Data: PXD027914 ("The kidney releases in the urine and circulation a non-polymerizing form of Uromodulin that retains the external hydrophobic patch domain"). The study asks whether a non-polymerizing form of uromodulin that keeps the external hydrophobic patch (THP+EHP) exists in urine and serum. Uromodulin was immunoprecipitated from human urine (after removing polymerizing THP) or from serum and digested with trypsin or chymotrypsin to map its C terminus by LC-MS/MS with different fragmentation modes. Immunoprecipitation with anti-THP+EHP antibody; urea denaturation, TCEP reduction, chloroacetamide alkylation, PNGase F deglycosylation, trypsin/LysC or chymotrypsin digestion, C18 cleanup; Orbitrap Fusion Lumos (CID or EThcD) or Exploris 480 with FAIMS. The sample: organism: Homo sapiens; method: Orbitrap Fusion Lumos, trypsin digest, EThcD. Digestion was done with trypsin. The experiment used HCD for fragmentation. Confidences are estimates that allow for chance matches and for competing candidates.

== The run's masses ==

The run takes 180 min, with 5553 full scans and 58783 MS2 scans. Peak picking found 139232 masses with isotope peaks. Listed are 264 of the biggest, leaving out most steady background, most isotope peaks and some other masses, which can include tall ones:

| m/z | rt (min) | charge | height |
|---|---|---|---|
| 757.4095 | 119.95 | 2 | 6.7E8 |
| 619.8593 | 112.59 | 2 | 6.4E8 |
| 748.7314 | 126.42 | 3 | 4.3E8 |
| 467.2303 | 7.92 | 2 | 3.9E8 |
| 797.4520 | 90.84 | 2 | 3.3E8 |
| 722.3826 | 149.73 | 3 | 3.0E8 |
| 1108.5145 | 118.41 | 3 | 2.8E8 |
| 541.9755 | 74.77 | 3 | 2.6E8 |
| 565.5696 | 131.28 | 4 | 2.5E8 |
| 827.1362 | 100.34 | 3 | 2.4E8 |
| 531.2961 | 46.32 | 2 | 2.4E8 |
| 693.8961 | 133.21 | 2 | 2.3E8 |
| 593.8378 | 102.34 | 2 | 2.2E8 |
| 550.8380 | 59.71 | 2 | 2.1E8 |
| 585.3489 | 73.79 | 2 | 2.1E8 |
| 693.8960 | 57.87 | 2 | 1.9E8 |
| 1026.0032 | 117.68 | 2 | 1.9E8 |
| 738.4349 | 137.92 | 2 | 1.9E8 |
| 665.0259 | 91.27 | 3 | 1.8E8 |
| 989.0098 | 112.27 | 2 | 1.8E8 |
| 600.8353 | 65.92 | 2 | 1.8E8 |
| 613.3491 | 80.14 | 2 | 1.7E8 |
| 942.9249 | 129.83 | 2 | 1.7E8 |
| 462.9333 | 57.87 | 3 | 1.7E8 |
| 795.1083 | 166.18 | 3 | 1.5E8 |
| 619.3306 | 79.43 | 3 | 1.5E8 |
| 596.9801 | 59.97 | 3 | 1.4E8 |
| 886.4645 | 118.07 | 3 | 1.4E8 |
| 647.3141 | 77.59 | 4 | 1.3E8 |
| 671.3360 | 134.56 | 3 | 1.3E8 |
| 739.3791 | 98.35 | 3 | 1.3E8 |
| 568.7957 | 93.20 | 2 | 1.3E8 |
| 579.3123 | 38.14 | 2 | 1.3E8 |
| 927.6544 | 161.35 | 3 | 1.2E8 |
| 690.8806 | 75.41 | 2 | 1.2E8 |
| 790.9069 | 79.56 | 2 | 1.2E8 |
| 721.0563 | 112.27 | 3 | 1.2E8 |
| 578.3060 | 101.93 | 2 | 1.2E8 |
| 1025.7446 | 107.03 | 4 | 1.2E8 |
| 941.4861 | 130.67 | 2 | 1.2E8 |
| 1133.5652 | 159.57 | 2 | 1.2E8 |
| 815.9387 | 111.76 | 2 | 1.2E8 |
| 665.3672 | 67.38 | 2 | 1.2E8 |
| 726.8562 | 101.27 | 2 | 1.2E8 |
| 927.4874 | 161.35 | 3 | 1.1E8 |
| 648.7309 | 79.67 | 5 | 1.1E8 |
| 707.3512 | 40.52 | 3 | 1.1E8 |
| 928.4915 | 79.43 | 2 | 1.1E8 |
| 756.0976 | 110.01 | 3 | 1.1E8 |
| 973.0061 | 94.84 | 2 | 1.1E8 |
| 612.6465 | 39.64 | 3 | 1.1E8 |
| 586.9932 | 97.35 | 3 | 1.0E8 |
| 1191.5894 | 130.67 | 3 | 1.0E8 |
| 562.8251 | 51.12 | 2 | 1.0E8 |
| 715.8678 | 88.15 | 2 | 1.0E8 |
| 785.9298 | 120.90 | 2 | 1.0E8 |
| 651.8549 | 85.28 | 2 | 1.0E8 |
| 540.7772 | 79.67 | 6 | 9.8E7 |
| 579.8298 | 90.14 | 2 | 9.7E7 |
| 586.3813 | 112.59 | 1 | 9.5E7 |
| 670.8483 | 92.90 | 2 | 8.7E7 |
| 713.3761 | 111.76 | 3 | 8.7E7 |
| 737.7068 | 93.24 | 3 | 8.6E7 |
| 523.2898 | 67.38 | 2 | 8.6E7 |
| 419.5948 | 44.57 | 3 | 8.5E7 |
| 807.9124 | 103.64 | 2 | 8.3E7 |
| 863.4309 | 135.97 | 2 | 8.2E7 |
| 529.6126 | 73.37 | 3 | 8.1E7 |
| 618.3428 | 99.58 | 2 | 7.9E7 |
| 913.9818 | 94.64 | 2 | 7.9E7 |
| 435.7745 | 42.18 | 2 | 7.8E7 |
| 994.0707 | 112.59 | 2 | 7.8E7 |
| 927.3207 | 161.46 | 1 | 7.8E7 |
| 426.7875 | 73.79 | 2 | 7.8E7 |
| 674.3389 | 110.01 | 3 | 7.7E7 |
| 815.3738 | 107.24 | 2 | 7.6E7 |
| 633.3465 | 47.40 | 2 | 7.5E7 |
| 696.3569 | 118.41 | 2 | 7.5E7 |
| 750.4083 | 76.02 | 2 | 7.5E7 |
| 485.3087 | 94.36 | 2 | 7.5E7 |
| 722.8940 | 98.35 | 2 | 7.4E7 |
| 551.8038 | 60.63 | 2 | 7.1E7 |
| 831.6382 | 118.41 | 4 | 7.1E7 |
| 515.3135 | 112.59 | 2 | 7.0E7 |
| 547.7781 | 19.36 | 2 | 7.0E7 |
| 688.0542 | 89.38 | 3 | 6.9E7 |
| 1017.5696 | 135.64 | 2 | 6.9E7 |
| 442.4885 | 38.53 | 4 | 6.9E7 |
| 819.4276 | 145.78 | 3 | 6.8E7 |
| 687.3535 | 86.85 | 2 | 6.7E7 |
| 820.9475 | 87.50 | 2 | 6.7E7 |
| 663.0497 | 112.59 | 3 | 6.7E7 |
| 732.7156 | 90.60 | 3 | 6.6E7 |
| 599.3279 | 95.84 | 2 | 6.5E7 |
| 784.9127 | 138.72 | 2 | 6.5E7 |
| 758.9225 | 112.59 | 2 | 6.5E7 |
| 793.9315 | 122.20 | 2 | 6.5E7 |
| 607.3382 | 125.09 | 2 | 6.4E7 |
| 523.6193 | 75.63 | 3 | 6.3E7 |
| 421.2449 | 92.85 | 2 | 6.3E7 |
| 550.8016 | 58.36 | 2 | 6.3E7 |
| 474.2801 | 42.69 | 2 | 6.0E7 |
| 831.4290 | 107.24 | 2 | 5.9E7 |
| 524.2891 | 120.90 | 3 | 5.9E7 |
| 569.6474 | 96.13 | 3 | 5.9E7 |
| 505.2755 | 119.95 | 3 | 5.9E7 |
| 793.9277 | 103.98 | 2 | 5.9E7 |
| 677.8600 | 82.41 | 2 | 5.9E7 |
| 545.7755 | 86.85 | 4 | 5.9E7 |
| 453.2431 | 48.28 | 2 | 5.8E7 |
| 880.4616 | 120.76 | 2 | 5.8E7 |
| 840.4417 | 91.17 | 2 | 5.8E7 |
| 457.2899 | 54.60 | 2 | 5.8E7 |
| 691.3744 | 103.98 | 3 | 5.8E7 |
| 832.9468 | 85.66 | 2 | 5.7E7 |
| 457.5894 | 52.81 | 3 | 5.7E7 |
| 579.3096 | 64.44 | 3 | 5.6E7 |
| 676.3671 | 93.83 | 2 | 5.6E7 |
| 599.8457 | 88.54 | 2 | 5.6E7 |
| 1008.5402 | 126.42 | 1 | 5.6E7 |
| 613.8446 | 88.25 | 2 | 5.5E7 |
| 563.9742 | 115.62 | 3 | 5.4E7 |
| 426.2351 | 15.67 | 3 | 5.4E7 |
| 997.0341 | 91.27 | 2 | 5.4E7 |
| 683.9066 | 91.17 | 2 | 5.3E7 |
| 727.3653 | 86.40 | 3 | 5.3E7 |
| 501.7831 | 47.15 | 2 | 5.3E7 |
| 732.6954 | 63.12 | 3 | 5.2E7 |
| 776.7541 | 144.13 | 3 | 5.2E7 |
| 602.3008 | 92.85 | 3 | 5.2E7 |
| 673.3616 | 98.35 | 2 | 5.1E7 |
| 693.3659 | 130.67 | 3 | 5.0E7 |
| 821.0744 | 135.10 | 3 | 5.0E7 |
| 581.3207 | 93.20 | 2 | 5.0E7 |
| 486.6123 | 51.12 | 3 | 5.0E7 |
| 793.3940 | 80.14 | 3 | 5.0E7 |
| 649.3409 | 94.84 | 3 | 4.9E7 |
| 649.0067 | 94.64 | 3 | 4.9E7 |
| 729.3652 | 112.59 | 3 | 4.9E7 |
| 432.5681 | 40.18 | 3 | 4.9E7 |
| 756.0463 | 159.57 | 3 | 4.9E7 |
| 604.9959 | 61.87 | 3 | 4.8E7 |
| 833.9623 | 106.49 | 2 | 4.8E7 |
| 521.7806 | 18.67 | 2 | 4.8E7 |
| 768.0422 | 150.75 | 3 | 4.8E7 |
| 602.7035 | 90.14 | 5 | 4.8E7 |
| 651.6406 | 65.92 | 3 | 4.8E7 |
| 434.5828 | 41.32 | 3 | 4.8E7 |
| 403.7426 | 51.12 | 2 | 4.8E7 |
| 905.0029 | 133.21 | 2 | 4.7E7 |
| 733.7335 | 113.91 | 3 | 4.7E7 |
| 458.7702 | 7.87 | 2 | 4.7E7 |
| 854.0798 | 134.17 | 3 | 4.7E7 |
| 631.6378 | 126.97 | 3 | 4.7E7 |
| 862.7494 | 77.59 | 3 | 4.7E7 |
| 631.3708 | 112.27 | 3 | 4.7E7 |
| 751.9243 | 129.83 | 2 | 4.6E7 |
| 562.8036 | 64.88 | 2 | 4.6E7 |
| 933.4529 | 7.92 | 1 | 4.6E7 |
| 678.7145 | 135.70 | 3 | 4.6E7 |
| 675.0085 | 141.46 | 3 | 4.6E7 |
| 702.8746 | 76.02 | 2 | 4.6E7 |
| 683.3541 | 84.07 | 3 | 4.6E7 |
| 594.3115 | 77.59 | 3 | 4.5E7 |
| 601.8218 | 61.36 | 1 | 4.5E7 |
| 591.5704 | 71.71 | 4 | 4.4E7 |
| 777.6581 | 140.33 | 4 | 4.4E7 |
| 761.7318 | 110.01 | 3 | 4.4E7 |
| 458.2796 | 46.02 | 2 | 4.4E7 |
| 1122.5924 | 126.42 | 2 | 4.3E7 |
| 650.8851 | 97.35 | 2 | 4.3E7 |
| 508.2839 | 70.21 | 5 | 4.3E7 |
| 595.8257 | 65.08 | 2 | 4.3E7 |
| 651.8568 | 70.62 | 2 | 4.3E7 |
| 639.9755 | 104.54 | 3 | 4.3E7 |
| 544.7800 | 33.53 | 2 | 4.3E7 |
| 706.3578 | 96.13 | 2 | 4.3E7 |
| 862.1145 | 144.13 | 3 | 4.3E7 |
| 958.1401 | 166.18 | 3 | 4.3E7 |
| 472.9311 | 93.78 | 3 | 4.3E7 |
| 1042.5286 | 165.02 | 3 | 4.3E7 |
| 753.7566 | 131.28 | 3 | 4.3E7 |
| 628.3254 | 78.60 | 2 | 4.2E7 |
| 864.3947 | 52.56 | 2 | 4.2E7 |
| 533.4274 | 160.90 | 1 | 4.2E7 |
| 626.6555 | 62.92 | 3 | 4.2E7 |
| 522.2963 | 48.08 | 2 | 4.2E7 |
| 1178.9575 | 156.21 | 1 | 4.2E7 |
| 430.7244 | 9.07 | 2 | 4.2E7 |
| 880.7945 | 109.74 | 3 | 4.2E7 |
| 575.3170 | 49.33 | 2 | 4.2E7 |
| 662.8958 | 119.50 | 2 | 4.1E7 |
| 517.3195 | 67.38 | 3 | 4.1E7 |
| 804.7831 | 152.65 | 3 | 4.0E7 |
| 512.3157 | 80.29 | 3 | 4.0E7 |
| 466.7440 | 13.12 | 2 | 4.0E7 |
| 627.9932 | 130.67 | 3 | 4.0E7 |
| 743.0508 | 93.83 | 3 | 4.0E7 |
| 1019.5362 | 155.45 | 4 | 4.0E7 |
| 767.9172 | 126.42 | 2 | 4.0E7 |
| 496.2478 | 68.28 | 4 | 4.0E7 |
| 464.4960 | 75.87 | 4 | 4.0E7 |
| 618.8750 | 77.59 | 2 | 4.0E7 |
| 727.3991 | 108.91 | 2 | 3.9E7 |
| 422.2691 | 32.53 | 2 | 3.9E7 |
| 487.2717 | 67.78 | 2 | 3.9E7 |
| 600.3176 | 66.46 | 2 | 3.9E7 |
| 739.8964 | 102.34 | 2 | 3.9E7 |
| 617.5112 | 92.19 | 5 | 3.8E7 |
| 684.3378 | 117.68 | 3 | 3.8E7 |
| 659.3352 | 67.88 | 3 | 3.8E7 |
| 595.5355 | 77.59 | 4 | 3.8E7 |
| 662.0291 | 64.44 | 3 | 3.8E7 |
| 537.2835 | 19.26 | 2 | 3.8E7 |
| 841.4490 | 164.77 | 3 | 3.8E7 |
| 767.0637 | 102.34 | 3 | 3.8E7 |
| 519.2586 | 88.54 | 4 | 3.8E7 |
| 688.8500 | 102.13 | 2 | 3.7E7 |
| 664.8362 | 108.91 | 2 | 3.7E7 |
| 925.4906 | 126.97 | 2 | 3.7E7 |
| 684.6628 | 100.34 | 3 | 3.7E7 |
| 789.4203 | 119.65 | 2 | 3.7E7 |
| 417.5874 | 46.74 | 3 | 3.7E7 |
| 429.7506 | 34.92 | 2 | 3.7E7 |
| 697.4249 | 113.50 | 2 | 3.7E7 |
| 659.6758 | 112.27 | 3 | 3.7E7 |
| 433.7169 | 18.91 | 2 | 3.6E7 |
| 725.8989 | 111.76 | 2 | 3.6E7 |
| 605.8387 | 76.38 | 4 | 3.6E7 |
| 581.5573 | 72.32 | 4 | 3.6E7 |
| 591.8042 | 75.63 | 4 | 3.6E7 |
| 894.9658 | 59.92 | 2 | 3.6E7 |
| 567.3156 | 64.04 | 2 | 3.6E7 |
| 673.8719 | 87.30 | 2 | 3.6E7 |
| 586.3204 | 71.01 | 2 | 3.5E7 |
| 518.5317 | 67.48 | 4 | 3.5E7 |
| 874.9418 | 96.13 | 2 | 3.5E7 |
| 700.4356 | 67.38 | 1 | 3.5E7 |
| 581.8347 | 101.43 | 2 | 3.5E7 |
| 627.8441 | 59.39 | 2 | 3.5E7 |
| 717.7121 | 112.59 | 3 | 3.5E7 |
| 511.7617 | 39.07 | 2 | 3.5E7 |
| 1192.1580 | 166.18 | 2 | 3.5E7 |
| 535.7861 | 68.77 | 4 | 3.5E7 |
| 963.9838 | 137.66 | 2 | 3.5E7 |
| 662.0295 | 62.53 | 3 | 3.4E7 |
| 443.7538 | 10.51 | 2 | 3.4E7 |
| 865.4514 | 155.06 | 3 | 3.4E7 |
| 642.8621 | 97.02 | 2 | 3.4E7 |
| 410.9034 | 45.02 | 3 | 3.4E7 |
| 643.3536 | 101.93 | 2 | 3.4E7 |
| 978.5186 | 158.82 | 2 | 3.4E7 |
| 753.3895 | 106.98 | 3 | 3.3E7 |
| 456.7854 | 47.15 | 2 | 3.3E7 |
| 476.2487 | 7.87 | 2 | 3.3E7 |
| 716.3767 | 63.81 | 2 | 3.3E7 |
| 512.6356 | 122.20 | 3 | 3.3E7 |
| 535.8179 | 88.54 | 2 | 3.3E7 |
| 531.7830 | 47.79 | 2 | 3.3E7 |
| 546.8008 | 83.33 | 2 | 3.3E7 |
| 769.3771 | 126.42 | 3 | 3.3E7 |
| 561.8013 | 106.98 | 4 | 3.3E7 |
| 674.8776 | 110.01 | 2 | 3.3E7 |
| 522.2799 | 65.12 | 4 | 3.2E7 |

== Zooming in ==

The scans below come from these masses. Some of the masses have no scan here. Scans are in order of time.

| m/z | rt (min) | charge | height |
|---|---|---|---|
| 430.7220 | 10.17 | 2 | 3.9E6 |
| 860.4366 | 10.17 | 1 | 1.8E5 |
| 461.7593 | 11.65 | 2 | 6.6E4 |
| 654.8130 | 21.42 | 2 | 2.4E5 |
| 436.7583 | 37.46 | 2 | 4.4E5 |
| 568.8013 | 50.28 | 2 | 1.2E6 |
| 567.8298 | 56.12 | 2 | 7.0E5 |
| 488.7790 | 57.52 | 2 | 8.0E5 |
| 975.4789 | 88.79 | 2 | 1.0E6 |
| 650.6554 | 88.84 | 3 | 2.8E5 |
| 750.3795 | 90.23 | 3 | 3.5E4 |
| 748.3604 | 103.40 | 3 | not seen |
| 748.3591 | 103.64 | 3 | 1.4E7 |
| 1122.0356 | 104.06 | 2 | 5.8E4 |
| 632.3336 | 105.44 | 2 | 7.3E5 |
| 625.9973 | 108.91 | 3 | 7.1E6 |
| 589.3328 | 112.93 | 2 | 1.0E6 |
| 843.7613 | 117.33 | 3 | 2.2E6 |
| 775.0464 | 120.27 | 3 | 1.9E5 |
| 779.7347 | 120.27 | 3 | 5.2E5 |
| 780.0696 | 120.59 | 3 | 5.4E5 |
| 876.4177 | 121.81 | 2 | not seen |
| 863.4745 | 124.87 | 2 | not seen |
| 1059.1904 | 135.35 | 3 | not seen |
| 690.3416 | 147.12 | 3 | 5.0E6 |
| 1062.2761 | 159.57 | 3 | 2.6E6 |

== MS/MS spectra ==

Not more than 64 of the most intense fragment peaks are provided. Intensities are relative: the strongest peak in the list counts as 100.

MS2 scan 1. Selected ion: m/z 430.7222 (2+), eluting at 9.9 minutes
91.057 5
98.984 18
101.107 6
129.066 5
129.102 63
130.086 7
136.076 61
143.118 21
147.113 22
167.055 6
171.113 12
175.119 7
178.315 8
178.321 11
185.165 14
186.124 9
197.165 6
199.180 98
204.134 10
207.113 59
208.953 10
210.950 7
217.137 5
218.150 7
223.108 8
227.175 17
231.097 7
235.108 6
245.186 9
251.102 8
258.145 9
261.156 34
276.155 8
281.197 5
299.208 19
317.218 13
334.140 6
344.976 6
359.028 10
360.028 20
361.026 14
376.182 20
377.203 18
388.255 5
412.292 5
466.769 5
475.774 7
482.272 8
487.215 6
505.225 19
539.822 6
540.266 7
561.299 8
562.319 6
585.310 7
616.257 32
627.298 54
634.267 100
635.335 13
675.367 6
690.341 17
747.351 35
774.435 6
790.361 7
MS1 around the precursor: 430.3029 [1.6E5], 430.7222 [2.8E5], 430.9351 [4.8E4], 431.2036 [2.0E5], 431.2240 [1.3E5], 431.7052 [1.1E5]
Peak assignments:
- 147.113: y1
- 204.134: y2
- 261.156: y3
- 376.182: y4
- 505.225: y5
- 634.267: y6
- 747.351: y7
- 227.175: b2
- 129.102: y1-H2O
- 130.086: y1-NH3
- 186.124: y2-H2O
- 487.215: y5-H2O
- 616.257: y6-H2O
- 199.180: a2
- 101.107: K immonium
Candidate: LIEEDGGK (99%)
Probably co-isolated: AYSYTEK (2+), giving b2 235.108, y2 276.155, y3 377.203, y4 540.266, y5 627.298, y6 790.361

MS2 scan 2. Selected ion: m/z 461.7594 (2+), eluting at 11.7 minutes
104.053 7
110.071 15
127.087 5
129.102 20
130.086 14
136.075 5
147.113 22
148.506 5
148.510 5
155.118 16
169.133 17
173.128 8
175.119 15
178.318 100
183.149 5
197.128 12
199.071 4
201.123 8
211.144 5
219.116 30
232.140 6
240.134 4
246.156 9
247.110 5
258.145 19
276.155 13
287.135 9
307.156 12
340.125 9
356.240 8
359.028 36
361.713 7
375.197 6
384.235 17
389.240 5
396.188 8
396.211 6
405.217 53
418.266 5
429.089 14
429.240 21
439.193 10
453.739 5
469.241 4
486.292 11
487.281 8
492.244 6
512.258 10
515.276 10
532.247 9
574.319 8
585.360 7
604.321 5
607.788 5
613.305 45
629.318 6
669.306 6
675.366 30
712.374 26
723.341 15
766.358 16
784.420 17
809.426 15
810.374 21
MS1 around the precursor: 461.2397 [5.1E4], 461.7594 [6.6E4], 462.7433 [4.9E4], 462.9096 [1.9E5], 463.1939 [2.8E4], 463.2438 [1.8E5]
Peak assignments:
- 175.119: y1
- 246.156: y2
- 375.197: y3
- 512.258: y4
- 613.305: y5
- 307.156: y5^2+
- 712.374: y6
- 809.426: y7
- 405.217: y7^2+
- 211.144: b2
- 396.211: y7-H2O^2+
- 183.149: a2
- 439.193: internal THEA
- 110.071: H immonium
Candidate: IPVTHEAR (99%)

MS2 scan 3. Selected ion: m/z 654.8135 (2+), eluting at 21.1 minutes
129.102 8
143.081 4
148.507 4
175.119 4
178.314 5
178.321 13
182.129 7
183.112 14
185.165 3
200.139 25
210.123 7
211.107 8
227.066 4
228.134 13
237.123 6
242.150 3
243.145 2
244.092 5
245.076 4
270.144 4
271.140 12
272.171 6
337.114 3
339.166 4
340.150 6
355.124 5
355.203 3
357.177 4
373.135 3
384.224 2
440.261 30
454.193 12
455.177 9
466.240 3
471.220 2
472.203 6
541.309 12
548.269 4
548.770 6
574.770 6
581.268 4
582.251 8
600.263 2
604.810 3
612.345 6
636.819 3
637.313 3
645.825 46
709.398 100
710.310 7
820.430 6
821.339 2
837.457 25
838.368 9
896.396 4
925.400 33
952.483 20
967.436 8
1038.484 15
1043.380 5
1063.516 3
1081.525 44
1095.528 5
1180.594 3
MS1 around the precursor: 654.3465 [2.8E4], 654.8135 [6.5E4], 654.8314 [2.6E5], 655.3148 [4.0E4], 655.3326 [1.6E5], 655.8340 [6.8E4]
Peak assignments:
- 175.119: y1
- 466.240: y3
- 581.268: y4
- 710.310: y5
- 838.368: y6
- 925.400: y7
- 1038.484: y8
- 143.081: b2
- 271.140: b3
- 384.224: b4
- 821.339: y6-NH3
- 454.193: y7-H2O^2+
- 574.770: y9-H2O^2+
- 243.145: a3
Candidate: AAQLSQEDYQR (98%)
Probably co-isolated: QVEDQPATPAPR (2+), giving b2 228.134, y2 272.171, b3 357.177, y4 440.261, b4 472.203, y5 541.309, b5 600.263, y6 612.345, y7 709.398, y8 837.457, y9 952.483, y10 1081.525, y11 1180.594

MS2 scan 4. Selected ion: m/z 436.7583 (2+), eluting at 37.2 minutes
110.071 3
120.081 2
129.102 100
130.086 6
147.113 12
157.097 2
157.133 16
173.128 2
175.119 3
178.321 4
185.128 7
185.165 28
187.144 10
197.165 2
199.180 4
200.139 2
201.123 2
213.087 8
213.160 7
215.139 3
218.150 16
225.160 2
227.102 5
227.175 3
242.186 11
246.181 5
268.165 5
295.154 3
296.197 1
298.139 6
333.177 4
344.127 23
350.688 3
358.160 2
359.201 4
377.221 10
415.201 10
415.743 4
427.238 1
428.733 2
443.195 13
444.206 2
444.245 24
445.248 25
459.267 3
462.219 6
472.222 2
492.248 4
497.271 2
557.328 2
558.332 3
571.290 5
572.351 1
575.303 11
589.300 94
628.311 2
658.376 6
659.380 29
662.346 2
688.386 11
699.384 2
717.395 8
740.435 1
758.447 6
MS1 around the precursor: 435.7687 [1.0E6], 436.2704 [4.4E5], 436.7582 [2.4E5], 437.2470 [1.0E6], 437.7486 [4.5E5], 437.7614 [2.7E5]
Peak assignments:
- 147.113: y1
- 218.150: y2
- 333.177: y3
- 462.219: y4
- 575.303: y5
- 688.386: y6
- 185.128: b2
- 129.102: y1-H2O
- 130.086: y1-NH3
- 200.139: y2-H2O
- 201.123: y2-NH3
- 444.206: y4-H2O
- 157.133: a2
Candidate: ALIIEDAK (99%)

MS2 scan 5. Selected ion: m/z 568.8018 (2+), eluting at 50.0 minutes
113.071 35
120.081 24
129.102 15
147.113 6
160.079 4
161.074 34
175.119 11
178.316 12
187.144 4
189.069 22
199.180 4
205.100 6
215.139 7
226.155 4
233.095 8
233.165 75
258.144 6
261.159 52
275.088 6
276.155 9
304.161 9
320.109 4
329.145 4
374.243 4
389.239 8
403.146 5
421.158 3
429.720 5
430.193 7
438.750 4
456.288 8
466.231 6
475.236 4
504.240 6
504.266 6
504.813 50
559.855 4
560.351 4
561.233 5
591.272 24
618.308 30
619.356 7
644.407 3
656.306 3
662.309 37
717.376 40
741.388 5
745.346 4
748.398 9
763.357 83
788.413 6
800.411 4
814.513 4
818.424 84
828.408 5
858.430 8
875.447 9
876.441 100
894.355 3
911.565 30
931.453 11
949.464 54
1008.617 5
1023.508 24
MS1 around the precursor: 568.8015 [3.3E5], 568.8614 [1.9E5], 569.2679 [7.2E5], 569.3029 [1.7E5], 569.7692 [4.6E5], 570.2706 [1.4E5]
Peak assignments:
- 175.119: y1
- 304.161: y2
- 504.240: y4
- 591.272: y5
- 662.309: y6
- 763.357: y7
- 876.441: y8
- 1023.508: y9
- 261.159: b2
- 374.243: b3
- 745.346: y7-H2O
- 858.430: y8-H2O
- 429.720: y8-H2O^2+
- 233.165: a2
- 187.144: internal LT-CO
- 215.139: internal LT
- 120.081: F immonium
Candidate: IFLTASAEER (99%)
Probably co-isolated: GMMTVNDIEK (2+), giving y1 147.113, b2 189.069, y2 276.155, b3 320.109, y3 389.239, b4 421.158, y4 504.266, y5 618.308, y6 717.376, y7 818.424, y8 949.464

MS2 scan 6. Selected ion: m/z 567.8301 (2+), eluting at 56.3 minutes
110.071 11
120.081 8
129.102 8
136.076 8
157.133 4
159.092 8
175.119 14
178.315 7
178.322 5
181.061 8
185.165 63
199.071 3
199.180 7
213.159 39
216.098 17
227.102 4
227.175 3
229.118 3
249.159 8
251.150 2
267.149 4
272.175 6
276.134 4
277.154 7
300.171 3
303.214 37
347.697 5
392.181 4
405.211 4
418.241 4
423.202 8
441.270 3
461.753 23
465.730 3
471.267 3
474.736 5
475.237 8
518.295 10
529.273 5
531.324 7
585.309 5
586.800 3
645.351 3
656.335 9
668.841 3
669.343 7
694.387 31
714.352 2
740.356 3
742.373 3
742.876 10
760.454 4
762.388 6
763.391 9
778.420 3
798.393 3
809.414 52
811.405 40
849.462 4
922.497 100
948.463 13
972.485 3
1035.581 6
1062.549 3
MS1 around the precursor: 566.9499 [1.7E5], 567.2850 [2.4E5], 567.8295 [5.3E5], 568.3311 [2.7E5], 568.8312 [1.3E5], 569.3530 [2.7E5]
Peak assignments:
- 175.119: y1
- 303.214: y2
- 418.241: y3
- 531.324: y4
- 694.387: y5
- 347.697: y5^2+
- 809.414: y6
- 405.211: y6^2+
- 922.497: y7
- 461.753: y7^2+
- 1035.581: y8
- 518.295: y8^2+
- 213.159: b2
- 441.270: b4
- 185.165: a2
- 199.180: internal II-CO
- 227.175: internal II
- 229.118: internal ID
- 249.159: internal YL-CO
- 277.154: internal YL
- 392.181: internal IDY
- 136.076: Y immonium
Candidate: VIIDYLDKR (99%)

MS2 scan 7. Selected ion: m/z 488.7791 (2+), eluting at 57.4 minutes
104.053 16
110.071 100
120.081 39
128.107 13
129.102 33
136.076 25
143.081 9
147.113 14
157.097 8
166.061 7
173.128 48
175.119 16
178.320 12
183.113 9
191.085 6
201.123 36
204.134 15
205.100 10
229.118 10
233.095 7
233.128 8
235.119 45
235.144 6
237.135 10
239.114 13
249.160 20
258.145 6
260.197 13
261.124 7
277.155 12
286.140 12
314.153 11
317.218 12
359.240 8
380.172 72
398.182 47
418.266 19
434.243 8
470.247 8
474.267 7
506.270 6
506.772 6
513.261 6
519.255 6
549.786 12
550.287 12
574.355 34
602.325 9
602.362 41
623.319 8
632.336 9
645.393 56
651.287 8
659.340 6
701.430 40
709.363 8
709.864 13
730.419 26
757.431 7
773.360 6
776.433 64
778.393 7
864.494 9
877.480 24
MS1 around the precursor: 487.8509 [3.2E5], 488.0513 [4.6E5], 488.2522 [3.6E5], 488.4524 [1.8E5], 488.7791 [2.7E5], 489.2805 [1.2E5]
Peak assignments:
- 147.113: y1
- 204.134: y2
- 317.218: y3
- 418.266: y4
- 574.355: y6
- 645.393: y7
- 776.433: y8
- 877.480: y9
- 201.123: b2
- 129.102: y1-H2O
- 183.113: b2-H2O
- 314.153: b3-H2O
- 173.128: a2
- 258.145: internal GVT
- 104.053: M immonium
Candidate: VTMAGVTIGK (99%)

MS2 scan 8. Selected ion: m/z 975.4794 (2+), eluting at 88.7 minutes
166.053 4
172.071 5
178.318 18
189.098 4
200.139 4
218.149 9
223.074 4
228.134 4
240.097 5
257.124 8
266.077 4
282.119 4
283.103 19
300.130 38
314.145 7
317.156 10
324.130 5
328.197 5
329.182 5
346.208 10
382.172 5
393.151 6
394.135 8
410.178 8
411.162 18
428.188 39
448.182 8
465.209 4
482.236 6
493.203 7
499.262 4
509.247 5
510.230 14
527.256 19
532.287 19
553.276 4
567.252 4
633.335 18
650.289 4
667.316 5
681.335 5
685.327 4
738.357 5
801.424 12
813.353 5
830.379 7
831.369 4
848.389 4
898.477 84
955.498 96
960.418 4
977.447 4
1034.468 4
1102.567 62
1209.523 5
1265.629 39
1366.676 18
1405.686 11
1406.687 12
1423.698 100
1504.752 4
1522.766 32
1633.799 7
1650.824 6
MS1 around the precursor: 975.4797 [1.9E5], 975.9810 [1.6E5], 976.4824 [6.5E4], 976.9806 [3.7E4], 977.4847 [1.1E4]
Peak assignments:
- 218.149: y2
- 346.208: y3
- 532.287: y4
- 633.335: y5
- 801.424: y7
- 898.477: y8
- 955.498: y9
- 1102.567: y10
- 1265.629: y11
- 1366.676: y12
- 1423.698: y13
- 1522.766: y14
- 1650.824: y15
- 172.071: b2
- 300.130: b3
- 428.188: b4
- 527.256: b5
- 685.327: b7
- 848.389: b8
- 200.139: y2-H2O
- 328.197: y3-H2O
- 329.182: y3-NH3
- 1405.686: y13-H2O
- 1504.752: y14-H2O
- 1633.799: y15-NH3
- 282.119: b3-H2O
- 283.103: b3-NH3
- 410.178: b4-H2O
- 411.162: b4-NH3
- 509.247: b5-H2O
- 510.230: b5-NH3
- 567.252: b6-NH3
- 667.316: b7-H2O
- 830.379: b8-H2O
- 831.369: b8-NH3
- 977.447: b9-H2O
- 1034.468: b10-H2O
- 499.262: a5
- 228.134: internal QV
- 257.124: internal QQ
- 314.145: internal GQQ
- 465.209: internal YFGP
- 553.276: internal PPATW
- 681.335: internal PPATWQ
- 1406.687: y13-H2O iso1
Candidate: NGQQVGTYFGPPATWQAK (99%)

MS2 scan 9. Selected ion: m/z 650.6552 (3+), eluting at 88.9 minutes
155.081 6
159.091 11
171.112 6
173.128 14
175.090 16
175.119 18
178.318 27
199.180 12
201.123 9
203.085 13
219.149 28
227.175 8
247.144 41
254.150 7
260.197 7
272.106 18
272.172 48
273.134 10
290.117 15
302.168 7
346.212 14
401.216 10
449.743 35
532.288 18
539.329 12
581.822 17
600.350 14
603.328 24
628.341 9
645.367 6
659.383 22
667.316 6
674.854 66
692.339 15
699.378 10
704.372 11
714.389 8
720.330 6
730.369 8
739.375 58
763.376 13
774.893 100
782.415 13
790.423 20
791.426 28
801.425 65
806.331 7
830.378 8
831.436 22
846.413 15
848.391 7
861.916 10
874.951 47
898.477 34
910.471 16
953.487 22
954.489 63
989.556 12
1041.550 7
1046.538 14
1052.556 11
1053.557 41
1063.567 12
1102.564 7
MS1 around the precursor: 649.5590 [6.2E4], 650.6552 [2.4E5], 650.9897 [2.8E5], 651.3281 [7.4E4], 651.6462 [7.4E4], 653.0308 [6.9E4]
Same neutral mass as scan 8, in a different charge state and at about the same time. Recurring here: scan 8's b8, y3, y4, y7, y8 and y10.
Peak assignments:
- 346.212: y3
- 532.288: y4
- 704.372: y6
- 801.425: y7
- 401.216: y7^2+
- 898.477: y8
- 449.743: y8^2+
- 1102.564: y10
- 848.391: b8
- 201.123: y2-NH3
- 667.316: b7-H2O
- 830.378: b8-H2O
- 159.091: W immonium
Candidate: NGQQVGTYFGPPATWQAK (90%)

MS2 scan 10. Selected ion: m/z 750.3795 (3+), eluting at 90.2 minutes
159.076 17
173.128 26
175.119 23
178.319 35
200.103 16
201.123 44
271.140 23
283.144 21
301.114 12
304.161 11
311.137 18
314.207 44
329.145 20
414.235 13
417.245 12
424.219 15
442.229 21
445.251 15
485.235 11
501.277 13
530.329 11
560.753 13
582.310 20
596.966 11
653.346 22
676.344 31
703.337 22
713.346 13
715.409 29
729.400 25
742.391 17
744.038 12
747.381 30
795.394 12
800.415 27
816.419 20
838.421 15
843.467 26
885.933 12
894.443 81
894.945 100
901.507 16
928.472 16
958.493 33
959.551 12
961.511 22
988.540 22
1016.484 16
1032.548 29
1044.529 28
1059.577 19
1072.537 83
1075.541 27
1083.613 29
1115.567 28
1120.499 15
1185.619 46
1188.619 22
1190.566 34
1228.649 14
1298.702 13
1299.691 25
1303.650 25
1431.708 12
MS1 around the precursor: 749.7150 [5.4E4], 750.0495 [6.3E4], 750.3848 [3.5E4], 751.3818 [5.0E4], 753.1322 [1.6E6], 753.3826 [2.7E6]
Peak assignments:
- 175.119: y1
- 445.251: y4
- 582.310: y5
- 653.346: y6
- 800.415: y7
- 928.472: y8
- 1075.541: y9
- 1190.566: y10
- 1303.650: y11
- 1431.708: y12
- 795.394: y14^2+
- 894.443: y16^2+
- 159.076: b2
- 283.144: y5-NH3^2+
- 885.933: y16-NH3^2+
- 329.145: b4-H2O
- 442.229: b5-H2O
- 744.038: parent-NH3^3+
- 271.140: internal AQA
- 485.235: internal PTSAQ
- 894.945: y16^2+ iso1
Candidate: TGTSLPTSAQLDFQFAHAQAR via the M+2 peak (50%); or TGTSIPTSAQLDFQFAHAQAR via the M+2 peak (50%)
Leucine and isoleucine cannot be told apart here.

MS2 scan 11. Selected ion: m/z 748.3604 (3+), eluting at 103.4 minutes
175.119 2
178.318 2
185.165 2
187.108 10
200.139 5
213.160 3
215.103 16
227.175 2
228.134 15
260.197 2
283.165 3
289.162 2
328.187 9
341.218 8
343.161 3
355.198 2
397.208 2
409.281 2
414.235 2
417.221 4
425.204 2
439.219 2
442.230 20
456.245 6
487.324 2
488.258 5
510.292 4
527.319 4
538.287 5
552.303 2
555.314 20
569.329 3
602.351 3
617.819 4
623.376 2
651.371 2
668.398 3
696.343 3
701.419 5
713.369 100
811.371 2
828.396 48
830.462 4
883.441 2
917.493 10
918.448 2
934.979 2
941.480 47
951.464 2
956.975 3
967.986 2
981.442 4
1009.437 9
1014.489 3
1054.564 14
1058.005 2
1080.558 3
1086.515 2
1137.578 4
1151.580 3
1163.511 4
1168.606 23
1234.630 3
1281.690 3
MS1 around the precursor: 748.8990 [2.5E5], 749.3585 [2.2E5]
Peak assignments:
- 260.197: y2
- 487.324: y4
- 602.351: y5
- 701.419: y6
- 830.462: y7
- 917.493: y8
- 1080.558: y9
- 1137.578: y10
- 1234.630: y11
- 617.819: y11^2+
- 883.441: y15^2+
- 956.975: y16^2+
- 1014.489: y17^2+
- 1058.005: y18^2+
- 1086.515: y19^2+
- 1009.437: b9
- 1163.511: b11
- 981.442: a9
Candidate: AGSDFDRPYPGYSEVDNLLK (90%)

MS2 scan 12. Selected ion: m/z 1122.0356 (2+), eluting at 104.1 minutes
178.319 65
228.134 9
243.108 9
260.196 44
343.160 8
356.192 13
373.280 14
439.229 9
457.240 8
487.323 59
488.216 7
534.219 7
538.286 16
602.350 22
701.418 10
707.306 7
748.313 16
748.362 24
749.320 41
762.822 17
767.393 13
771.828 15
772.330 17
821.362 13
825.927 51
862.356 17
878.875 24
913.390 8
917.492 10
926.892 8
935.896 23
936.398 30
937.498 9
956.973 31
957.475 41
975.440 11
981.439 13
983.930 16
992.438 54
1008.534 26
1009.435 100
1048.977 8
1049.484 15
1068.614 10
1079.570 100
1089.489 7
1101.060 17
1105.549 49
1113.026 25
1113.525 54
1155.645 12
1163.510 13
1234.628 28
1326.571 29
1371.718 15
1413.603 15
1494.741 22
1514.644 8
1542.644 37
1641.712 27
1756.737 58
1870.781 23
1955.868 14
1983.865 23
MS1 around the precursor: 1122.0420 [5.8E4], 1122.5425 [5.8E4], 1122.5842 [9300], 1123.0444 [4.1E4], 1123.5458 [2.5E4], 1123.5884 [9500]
Same neutral mass as scan 11, at another charge. Recurring here: that scan's b11, y2, y4, y5, y6, y8, y11 and y16^2+.
Peak assignments:
- 260.196: y2
- 373.280: y3
- 487.323: y4
- 602.350: y5
- 701.418: y6
- 917.492: y8
- 1234.628: y11
- 1494.741: y13
- 825.927: y14^2+
- 956.973: y16^2+
- 749.320: b7
- 1009.435: b9
- 1163.510: b11
- 1326.571: b12
- 1413.603: b13
- 707.306: b13^2+
- 1542.644: b14
- 771.828: b14^2+
- 1641.712: b15
- 821.362: b15^2+
- 1756.737: b16
- 878.875: b16^2+
- 1870.781: b17
- 935.896: b17^2+
- 1983.865: b18
- 992.438: b18^2+
- 1048.977: b19^2+
- 1049.484: y18-NH3^2+
- 762.822: b14-H2O^2+
- 926.892: b17-H2O^2+
- 983.930: b18-NH3^2+
- 981.439: a9
- 1514.644: a14
- 1955.868: a18
- 1113.026: parent-H2O^2+
- 1113.525: parent-NH3^2+
- 228.134: internal NL
- 343.160: internal DNL
- 534.219: internal PGYSE
- 772.330: b14^2+ iso1
- 936.398: b17^2+ iso1
- 957.475: y16^2+ iso1
Candidate: AGSDFDRPYPGYSEVDNLLK (99%)

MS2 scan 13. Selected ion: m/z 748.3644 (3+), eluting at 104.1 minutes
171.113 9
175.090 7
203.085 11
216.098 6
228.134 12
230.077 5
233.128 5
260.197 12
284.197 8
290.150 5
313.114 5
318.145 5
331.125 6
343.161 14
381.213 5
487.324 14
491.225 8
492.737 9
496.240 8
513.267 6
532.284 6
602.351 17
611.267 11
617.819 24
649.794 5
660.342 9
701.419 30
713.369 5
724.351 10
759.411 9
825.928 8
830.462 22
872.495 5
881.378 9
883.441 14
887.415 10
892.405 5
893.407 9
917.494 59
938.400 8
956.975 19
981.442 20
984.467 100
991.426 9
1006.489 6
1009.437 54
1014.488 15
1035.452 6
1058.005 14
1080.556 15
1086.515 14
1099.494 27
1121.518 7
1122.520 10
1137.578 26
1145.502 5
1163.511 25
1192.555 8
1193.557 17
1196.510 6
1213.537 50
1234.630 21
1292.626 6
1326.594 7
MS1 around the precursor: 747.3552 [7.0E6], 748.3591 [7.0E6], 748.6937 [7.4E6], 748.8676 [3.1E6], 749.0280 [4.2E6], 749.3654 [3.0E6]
Same precursor as scan 11. The peaks in common include that scan's y10, y11, y11^2+, y15^2+, y16^2+, y17^2+, y18^2+ and y19^2+.
Peak assignments:
- 260.197: y2
- 487.324: y4
- 602.351: y5
- 701.419: y6
- 830.462: y7
- 917.494: y8
- 1080.556: y9
- 1137.578: y10
- 1234.630: y11
- 617.819: y11^2+
- 825.928: y14^2+
- 883.441: y15^2+
- 956.975: y16^2+
- 1014.488: y17^2+
- 1058.005: y18^2+
- 1086.515: y19^2+
- 216.098: b3
- 331.125: b4
- 1009.437: b9
- 1163.511: b11
- 313.114: b4-H2O
- 991.426: b9-H2O
- 1145.502: b11-H2O
- 981.442: a9
- 228.134: internal NL
- 230.077: internal DN
- 318.145: internal YPG
- 343.161: internal DNL
Candidate: AGSDFDRPYPGYSEVDNLLK (90%)

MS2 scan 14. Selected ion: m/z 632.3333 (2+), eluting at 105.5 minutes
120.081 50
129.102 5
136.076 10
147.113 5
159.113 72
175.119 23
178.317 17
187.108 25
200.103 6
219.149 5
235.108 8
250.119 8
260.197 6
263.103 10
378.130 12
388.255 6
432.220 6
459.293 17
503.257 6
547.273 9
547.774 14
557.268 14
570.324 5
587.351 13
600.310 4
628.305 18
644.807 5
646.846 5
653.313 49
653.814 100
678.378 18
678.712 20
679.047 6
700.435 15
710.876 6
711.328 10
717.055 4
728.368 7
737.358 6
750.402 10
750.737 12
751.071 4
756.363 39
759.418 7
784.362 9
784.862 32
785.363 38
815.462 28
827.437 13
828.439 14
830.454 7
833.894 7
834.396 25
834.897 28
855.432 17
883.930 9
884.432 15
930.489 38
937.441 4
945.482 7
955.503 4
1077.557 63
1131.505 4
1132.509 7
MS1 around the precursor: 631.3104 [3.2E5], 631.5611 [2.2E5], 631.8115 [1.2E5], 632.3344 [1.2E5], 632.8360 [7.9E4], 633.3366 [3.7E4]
Peak assignments:
- 147.113: y1
- 260.197: y2
- 388.255: y3
- 459.293: y4
- 587.351: y5
- 700.435: y6
- 815.462: y7
- 930.489: y8
- 1077.557: y9
- 187.108: b2
- 129.102: y1-H2O
- 570.324: y5-NH3
- 159.113: a2
- 378.130: internal FDD
- 120.081: F immonium
Candidate: SVFDDLQAQLK (99%)
Probably co-isolated: DRDGLAQVVFDPDRAESFAAADR (4+), giving y1 175.119, y4 432.220, y5 503.257, b5 557.268, b6 628.305, y7 737.358, b7 756.363, b8 855.432, y9 937.441

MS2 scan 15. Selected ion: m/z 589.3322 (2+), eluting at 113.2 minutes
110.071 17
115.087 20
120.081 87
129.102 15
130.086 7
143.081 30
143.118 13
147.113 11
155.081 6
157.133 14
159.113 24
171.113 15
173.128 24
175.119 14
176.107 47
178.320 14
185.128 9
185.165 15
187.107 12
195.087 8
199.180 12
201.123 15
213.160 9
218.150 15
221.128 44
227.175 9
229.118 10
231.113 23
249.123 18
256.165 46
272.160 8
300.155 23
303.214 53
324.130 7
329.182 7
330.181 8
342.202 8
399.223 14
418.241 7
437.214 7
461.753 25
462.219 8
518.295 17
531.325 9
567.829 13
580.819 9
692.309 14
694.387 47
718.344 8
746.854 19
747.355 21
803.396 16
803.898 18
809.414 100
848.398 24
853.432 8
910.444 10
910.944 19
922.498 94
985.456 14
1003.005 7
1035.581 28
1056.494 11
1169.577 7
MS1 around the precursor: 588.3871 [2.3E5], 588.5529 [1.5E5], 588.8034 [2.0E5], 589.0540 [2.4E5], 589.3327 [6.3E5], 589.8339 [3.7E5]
Relative to scan 6, this peptide measures about 43.00 Da heavier. The peaks in common include that scan's y3, y4, y5, y6, y7, y7^2+, y8 and y8^2+. Moved by the same mass: scan 6's b2 to 256.165.
Peak assignments:
- 175.119: y1
- 303.214: y2
- 418.241: y3
- 531.325: y4
- 694.387: y5
- 809.414: y6
- 922.498: y7
- 461.753: y7^2+
- 1035.581: y8
- 518.295: y8^2+
- 143.081: b1
- 256.165: b2
- 115.087: a1
- 580.819: parent-NH3^2+
- 342.202: internal IID
Candidate: [Carbamyl]-VIIDYLDKR (85%); or another sequence or form (15%)

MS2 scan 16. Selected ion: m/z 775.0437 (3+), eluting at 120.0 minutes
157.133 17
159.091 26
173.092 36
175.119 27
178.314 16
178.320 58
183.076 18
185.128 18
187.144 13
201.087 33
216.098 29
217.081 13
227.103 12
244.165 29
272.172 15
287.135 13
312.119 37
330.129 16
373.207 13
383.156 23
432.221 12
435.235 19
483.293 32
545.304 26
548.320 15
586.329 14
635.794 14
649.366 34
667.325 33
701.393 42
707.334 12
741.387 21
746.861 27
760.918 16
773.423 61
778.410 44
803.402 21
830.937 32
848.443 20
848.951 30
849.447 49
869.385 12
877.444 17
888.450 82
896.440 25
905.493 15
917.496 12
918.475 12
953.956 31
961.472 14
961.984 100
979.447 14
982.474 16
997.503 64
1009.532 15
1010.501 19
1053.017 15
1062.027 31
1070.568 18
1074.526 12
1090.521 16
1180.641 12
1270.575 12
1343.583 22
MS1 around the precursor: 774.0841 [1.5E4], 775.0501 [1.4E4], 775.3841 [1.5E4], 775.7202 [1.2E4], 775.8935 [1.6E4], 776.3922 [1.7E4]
Peak assignments:
- 175.119: y1
- 272.172: y2
- 435.235: y3
- 548.320: y4
- 649.366: y5
- 778.410: y6
- 849.447: y7
- 773.423: y13^2+
- 830.937: y14^2+
- 888.450: y15^2+
- 961.984: y16^2+
- 997.503: y17^2+
- 1062.027: y18^2+
- 201.087: b2
- 330.129: b3
- 1053.017: y18-H2O^2+
- 183.076: b2-H2O
- 312.119: b3-H2O
- 383.156: b4-H2O
- 1343.583: b12-H2O
- 173.092: a2
- 157.133: internal LA-CO
- 185.128: internal LA
Candidate: EAEAFDDQRGLELAETIYPR (75%); or EAEAFDDQRGLELAETLYPR (25%)
Leucine and isoleucine cannot be told apart here.

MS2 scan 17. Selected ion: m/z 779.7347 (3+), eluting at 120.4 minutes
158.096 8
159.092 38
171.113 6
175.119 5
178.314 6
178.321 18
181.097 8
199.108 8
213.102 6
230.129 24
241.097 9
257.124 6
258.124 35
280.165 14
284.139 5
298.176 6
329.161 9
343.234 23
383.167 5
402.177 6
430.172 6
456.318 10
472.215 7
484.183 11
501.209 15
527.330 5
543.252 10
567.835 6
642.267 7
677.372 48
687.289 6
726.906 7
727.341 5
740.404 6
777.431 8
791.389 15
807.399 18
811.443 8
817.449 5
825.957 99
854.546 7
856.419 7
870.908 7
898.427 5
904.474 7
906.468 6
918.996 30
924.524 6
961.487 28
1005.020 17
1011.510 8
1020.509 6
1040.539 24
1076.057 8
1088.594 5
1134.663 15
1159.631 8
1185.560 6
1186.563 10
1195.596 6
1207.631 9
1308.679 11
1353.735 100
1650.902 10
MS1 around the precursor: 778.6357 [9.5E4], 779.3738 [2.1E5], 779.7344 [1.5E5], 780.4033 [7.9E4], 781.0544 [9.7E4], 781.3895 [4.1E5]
Peak assignments:
- 343.234: y3
- 456.318: y4
- 854.546: y7
- 1353.735: y12
- 677.372: y12^2+
- 726.906: y13^2+
- 777.431: y14^2+
- 1650.902: y15
- 825.957: y15^2+
- 918.996: y16^2+
- 1005.020: y18^2+
- 1040.539: y19^2+
- 1076.057: y20^2+
- 258.124: b2
- 329.161: b3
- 501.209: b5
- 687.289: b6
- 817.449: y15-NH3^2+
- 230.129: a2
- 171.113: internal PT-CO
- 181.097: internal PT-H2O
- 199.108: internal PT
- 280.165: internal PTV-H2O
- 284.139: internal WP
- 298.176: internal PTV
- 430.172: internal AGDW
- 159.092: W immonium
Candidate: WAAGDWPTVPGESERIELPVK (99%)

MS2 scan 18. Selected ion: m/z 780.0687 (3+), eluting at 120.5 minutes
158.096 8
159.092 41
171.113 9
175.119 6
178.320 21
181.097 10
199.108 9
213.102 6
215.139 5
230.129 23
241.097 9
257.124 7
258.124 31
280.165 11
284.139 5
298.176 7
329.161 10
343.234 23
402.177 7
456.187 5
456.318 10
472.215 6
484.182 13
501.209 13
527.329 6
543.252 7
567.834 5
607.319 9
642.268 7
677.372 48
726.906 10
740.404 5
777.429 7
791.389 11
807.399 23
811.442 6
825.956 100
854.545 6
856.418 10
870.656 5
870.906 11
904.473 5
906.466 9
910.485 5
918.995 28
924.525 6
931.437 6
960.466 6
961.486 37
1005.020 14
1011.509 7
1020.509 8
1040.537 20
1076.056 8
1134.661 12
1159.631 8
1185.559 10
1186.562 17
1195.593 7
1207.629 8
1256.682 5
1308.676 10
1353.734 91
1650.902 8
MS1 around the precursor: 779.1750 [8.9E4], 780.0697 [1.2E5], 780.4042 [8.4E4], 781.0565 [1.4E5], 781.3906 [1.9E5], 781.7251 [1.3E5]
Peak assignments:
- 343.234: y3
- 456.318: y4
- 854.545: y7
- 1256.682: y11
- 1353.734: y12
- 677.372: y12^2+
- 726.906: y13^2+
- 777.429: y14^2+
- 1650.902: y15
- 825.956: y15^2+
- 918.995: y16^2+
- 1005.020: y18^2+
- 1040.537: y19^2+
- 1076.056: y20^2+
- 258.124: b2
- 329.161: b3
- 501.209: b5
- 910.485: y16-NH3^2+
- 230.129: a2
- 171.113: internal PT-CO
- 181.097: internal PT-H2O
- 199.108: internal PT
- 280.165: internal PTV-H2O
- 284.139: internal WP
- 298.176: internal PTV
- 456.187: internal GDWP
- 159.092: W immonium
Candidate: WAAGDWPTVPGESERIELPVK via the M+1 peak (99%)

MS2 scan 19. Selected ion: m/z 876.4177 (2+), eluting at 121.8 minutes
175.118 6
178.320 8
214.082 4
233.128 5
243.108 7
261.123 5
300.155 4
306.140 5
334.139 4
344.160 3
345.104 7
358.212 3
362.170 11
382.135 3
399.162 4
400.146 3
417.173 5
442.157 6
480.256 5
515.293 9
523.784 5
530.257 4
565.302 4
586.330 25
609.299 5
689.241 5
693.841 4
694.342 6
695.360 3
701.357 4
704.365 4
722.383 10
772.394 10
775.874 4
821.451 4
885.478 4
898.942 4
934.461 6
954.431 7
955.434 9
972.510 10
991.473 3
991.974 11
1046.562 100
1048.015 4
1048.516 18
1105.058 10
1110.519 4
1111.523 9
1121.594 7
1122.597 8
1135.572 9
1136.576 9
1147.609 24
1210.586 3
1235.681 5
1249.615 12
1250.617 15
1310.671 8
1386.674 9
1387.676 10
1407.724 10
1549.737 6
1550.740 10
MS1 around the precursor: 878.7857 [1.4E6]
Peak assignments:
- 175.118: y1
- 480.256: y4
- 609.299: y5
- 722.383: y6
- 821.451: y7
- 1046.562: y9
- 523.784: y9^2+
- 1147.609: y10
- 1310.671: y11
- 1407.724: y12
- 704.365: y12^2+
- 345.104: b3
- 442.157: b4
- 565.302: y10-H2O^2+
- 695.360: y12-H2O^2+
- 689.241: b6-NH3
- 344.160: internal PYT-H2O
- 362.170: internal PYT
Candidate: DDNPYTPQVLESAFR (99%)

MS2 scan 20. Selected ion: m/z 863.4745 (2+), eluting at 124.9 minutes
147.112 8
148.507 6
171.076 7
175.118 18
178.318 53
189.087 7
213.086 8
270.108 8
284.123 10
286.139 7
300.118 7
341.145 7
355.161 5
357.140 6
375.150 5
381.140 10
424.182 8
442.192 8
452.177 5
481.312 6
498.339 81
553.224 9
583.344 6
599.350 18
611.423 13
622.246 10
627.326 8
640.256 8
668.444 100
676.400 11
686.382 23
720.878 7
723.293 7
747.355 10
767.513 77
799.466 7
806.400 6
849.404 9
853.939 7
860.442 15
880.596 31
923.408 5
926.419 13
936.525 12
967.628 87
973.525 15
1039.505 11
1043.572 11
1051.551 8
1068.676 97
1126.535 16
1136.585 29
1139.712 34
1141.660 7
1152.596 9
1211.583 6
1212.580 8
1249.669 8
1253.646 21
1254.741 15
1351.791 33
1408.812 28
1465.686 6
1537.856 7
Peak assignments:
- 175.118: y1
- 498.339: y4
- 611.423: y5
- 668.444: y6
- 767.513: y7
- 880.596: y8
- 967.628: y9
- 1068.676: y10
- 1139.712: y11
- 1254.741: y12
- 1351.791: y13
- 676.400: y13^2+
- 1408.812: y14
- 1537.856: y15
- 189.087: b2
- 375.150: b4
- 481.312: y4-NH3
- 171.076: b2-H2O
- 300.118: b3-H2O
- 357.140: b4-H2O
- 640.256: b7-H2O
- 213.086: internal PD
- 270.108: internal GPD
- 284.123: internal EGP
- 341.145: internal GPDA
Candidate: STEGPDATSLVGLPLIR (99%)
Probably co-isolated: FDAGSIYLIQNAMQR (2+), giving y6 747.355, y7 860.442, y8 973.525, y9 1136.585, y10 1249.669

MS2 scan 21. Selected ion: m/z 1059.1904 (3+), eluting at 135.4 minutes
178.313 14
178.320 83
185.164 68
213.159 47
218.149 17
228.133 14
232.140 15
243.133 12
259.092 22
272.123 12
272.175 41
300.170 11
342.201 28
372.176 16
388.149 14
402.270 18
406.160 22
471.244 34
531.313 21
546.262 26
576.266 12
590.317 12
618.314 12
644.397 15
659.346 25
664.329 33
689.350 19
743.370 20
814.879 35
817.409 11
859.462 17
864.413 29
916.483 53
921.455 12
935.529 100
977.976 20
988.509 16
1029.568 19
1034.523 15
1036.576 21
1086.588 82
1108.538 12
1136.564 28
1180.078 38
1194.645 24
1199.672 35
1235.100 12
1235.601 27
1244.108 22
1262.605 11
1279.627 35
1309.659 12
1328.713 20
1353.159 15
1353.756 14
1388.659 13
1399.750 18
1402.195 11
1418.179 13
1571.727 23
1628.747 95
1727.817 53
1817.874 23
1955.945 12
Peak assignments:
- 218.149: y2
- 402.270: y4
- 531.313: y5
- 644.397: y6
- 935.529: y9
- 1036.576: y10
- 1194.645: y12
- 1571.727: y15
- 1628.747: y16
- 814.879: y16^2+
- 1727.817: y17
- 864.413: y17^2+
- 977.976: y19^2+
- 1034.523: y20^2+
- 1136.564: y22^2+
- 1180.078: y23^2+
- 1244.108: y24^2+
- 1279.627: y25^2+
- 1353.159: y26^2+
- 213.159: b2
- 342.201: b3
- 471.244: b4
- 618.314: b5
- 689.350: b6
- 817.409: b7
- 1108.538: b10
- 1235.100: y24-H2O^2+
- 1235.601: y24-NH3^2+
- 185.164: a2
- 590.317: a5
- 228.133: internal LN
- 243.133: internal IE
- 259.092: internal EE
- 372.176: internal IEE
- 388.149: internal EEF-H2O
- 406.160: internal EEF
Candidate: VIEEFAQSGFLNIVGGC[Carbamidomethyl]C[Carbamidomethyl]GTTPGHIEAIAK (99%)

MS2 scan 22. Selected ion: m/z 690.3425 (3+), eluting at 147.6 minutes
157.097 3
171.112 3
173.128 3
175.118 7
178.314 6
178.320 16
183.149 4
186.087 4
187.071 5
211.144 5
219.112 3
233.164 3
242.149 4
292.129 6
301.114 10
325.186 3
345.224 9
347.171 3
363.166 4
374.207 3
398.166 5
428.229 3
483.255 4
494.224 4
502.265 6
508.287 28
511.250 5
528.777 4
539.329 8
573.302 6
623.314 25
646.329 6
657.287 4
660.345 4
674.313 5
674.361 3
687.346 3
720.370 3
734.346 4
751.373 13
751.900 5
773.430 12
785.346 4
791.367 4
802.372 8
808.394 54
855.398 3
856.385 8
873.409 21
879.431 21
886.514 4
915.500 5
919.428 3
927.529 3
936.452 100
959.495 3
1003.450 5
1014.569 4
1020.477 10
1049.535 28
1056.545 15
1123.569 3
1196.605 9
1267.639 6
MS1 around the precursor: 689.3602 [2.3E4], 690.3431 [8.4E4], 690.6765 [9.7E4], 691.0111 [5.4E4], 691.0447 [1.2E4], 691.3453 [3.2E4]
Peak assignments: no ion series assigned
Candidate: unassigned

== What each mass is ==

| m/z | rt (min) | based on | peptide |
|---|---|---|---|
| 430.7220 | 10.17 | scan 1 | LIEEDGGK |
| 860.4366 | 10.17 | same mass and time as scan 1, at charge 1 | LIEEDGGK |
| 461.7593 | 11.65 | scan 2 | IPVTHEAR |
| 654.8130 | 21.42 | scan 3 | AAQLSQEDYQR |
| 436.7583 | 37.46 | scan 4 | ALIIEDAK |
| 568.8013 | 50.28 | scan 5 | IFLTASAEER |
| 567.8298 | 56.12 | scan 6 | VIIDYLDKR |
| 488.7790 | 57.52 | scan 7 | VTMAGVTIGK |
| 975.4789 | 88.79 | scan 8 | NGQQVGTYFGPPATWQAK |
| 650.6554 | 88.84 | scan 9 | NGQQVGTYFGPPATWQAK |
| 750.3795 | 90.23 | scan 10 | TGTSLPTSAQLDFQFAHAQAR via the M+2 peak (I or L uncertain) |
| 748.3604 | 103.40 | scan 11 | AGSDFDRPYPGYSEVDNLLK |
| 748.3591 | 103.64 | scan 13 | AGSDFDRPYPGYSEVDNLLK |
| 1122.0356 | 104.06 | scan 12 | AGSDFDRPYPGYSEVDNLLK |
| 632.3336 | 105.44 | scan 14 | SVFDDLQAQLK |
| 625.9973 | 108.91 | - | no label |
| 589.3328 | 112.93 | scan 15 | [Carbamyl]-VIIDYLDKR |
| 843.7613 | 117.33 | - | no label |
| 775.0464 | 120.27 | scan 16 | EAEAFDDQRGLELAETIYPR (I or L uncertain) |
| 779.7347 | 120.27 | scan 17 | WAAGDWPTVPGESERIELPVK |
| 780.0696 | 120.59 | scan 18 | WAAGDWPTVPGESERIELPVK via the M+1 peak |
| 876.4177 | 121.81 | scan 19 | DDNPYTPQVLESAFR |
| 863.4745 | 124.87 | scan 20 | STEGPDATSLVGLPLIR |
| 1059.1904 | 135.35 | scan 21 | VIEEFAQSGFLNIVGGC[Carbamidomethyl]C[Carbamidomethyl]GTTPGHIEAIAK |
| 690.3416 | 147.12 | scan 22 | no label |
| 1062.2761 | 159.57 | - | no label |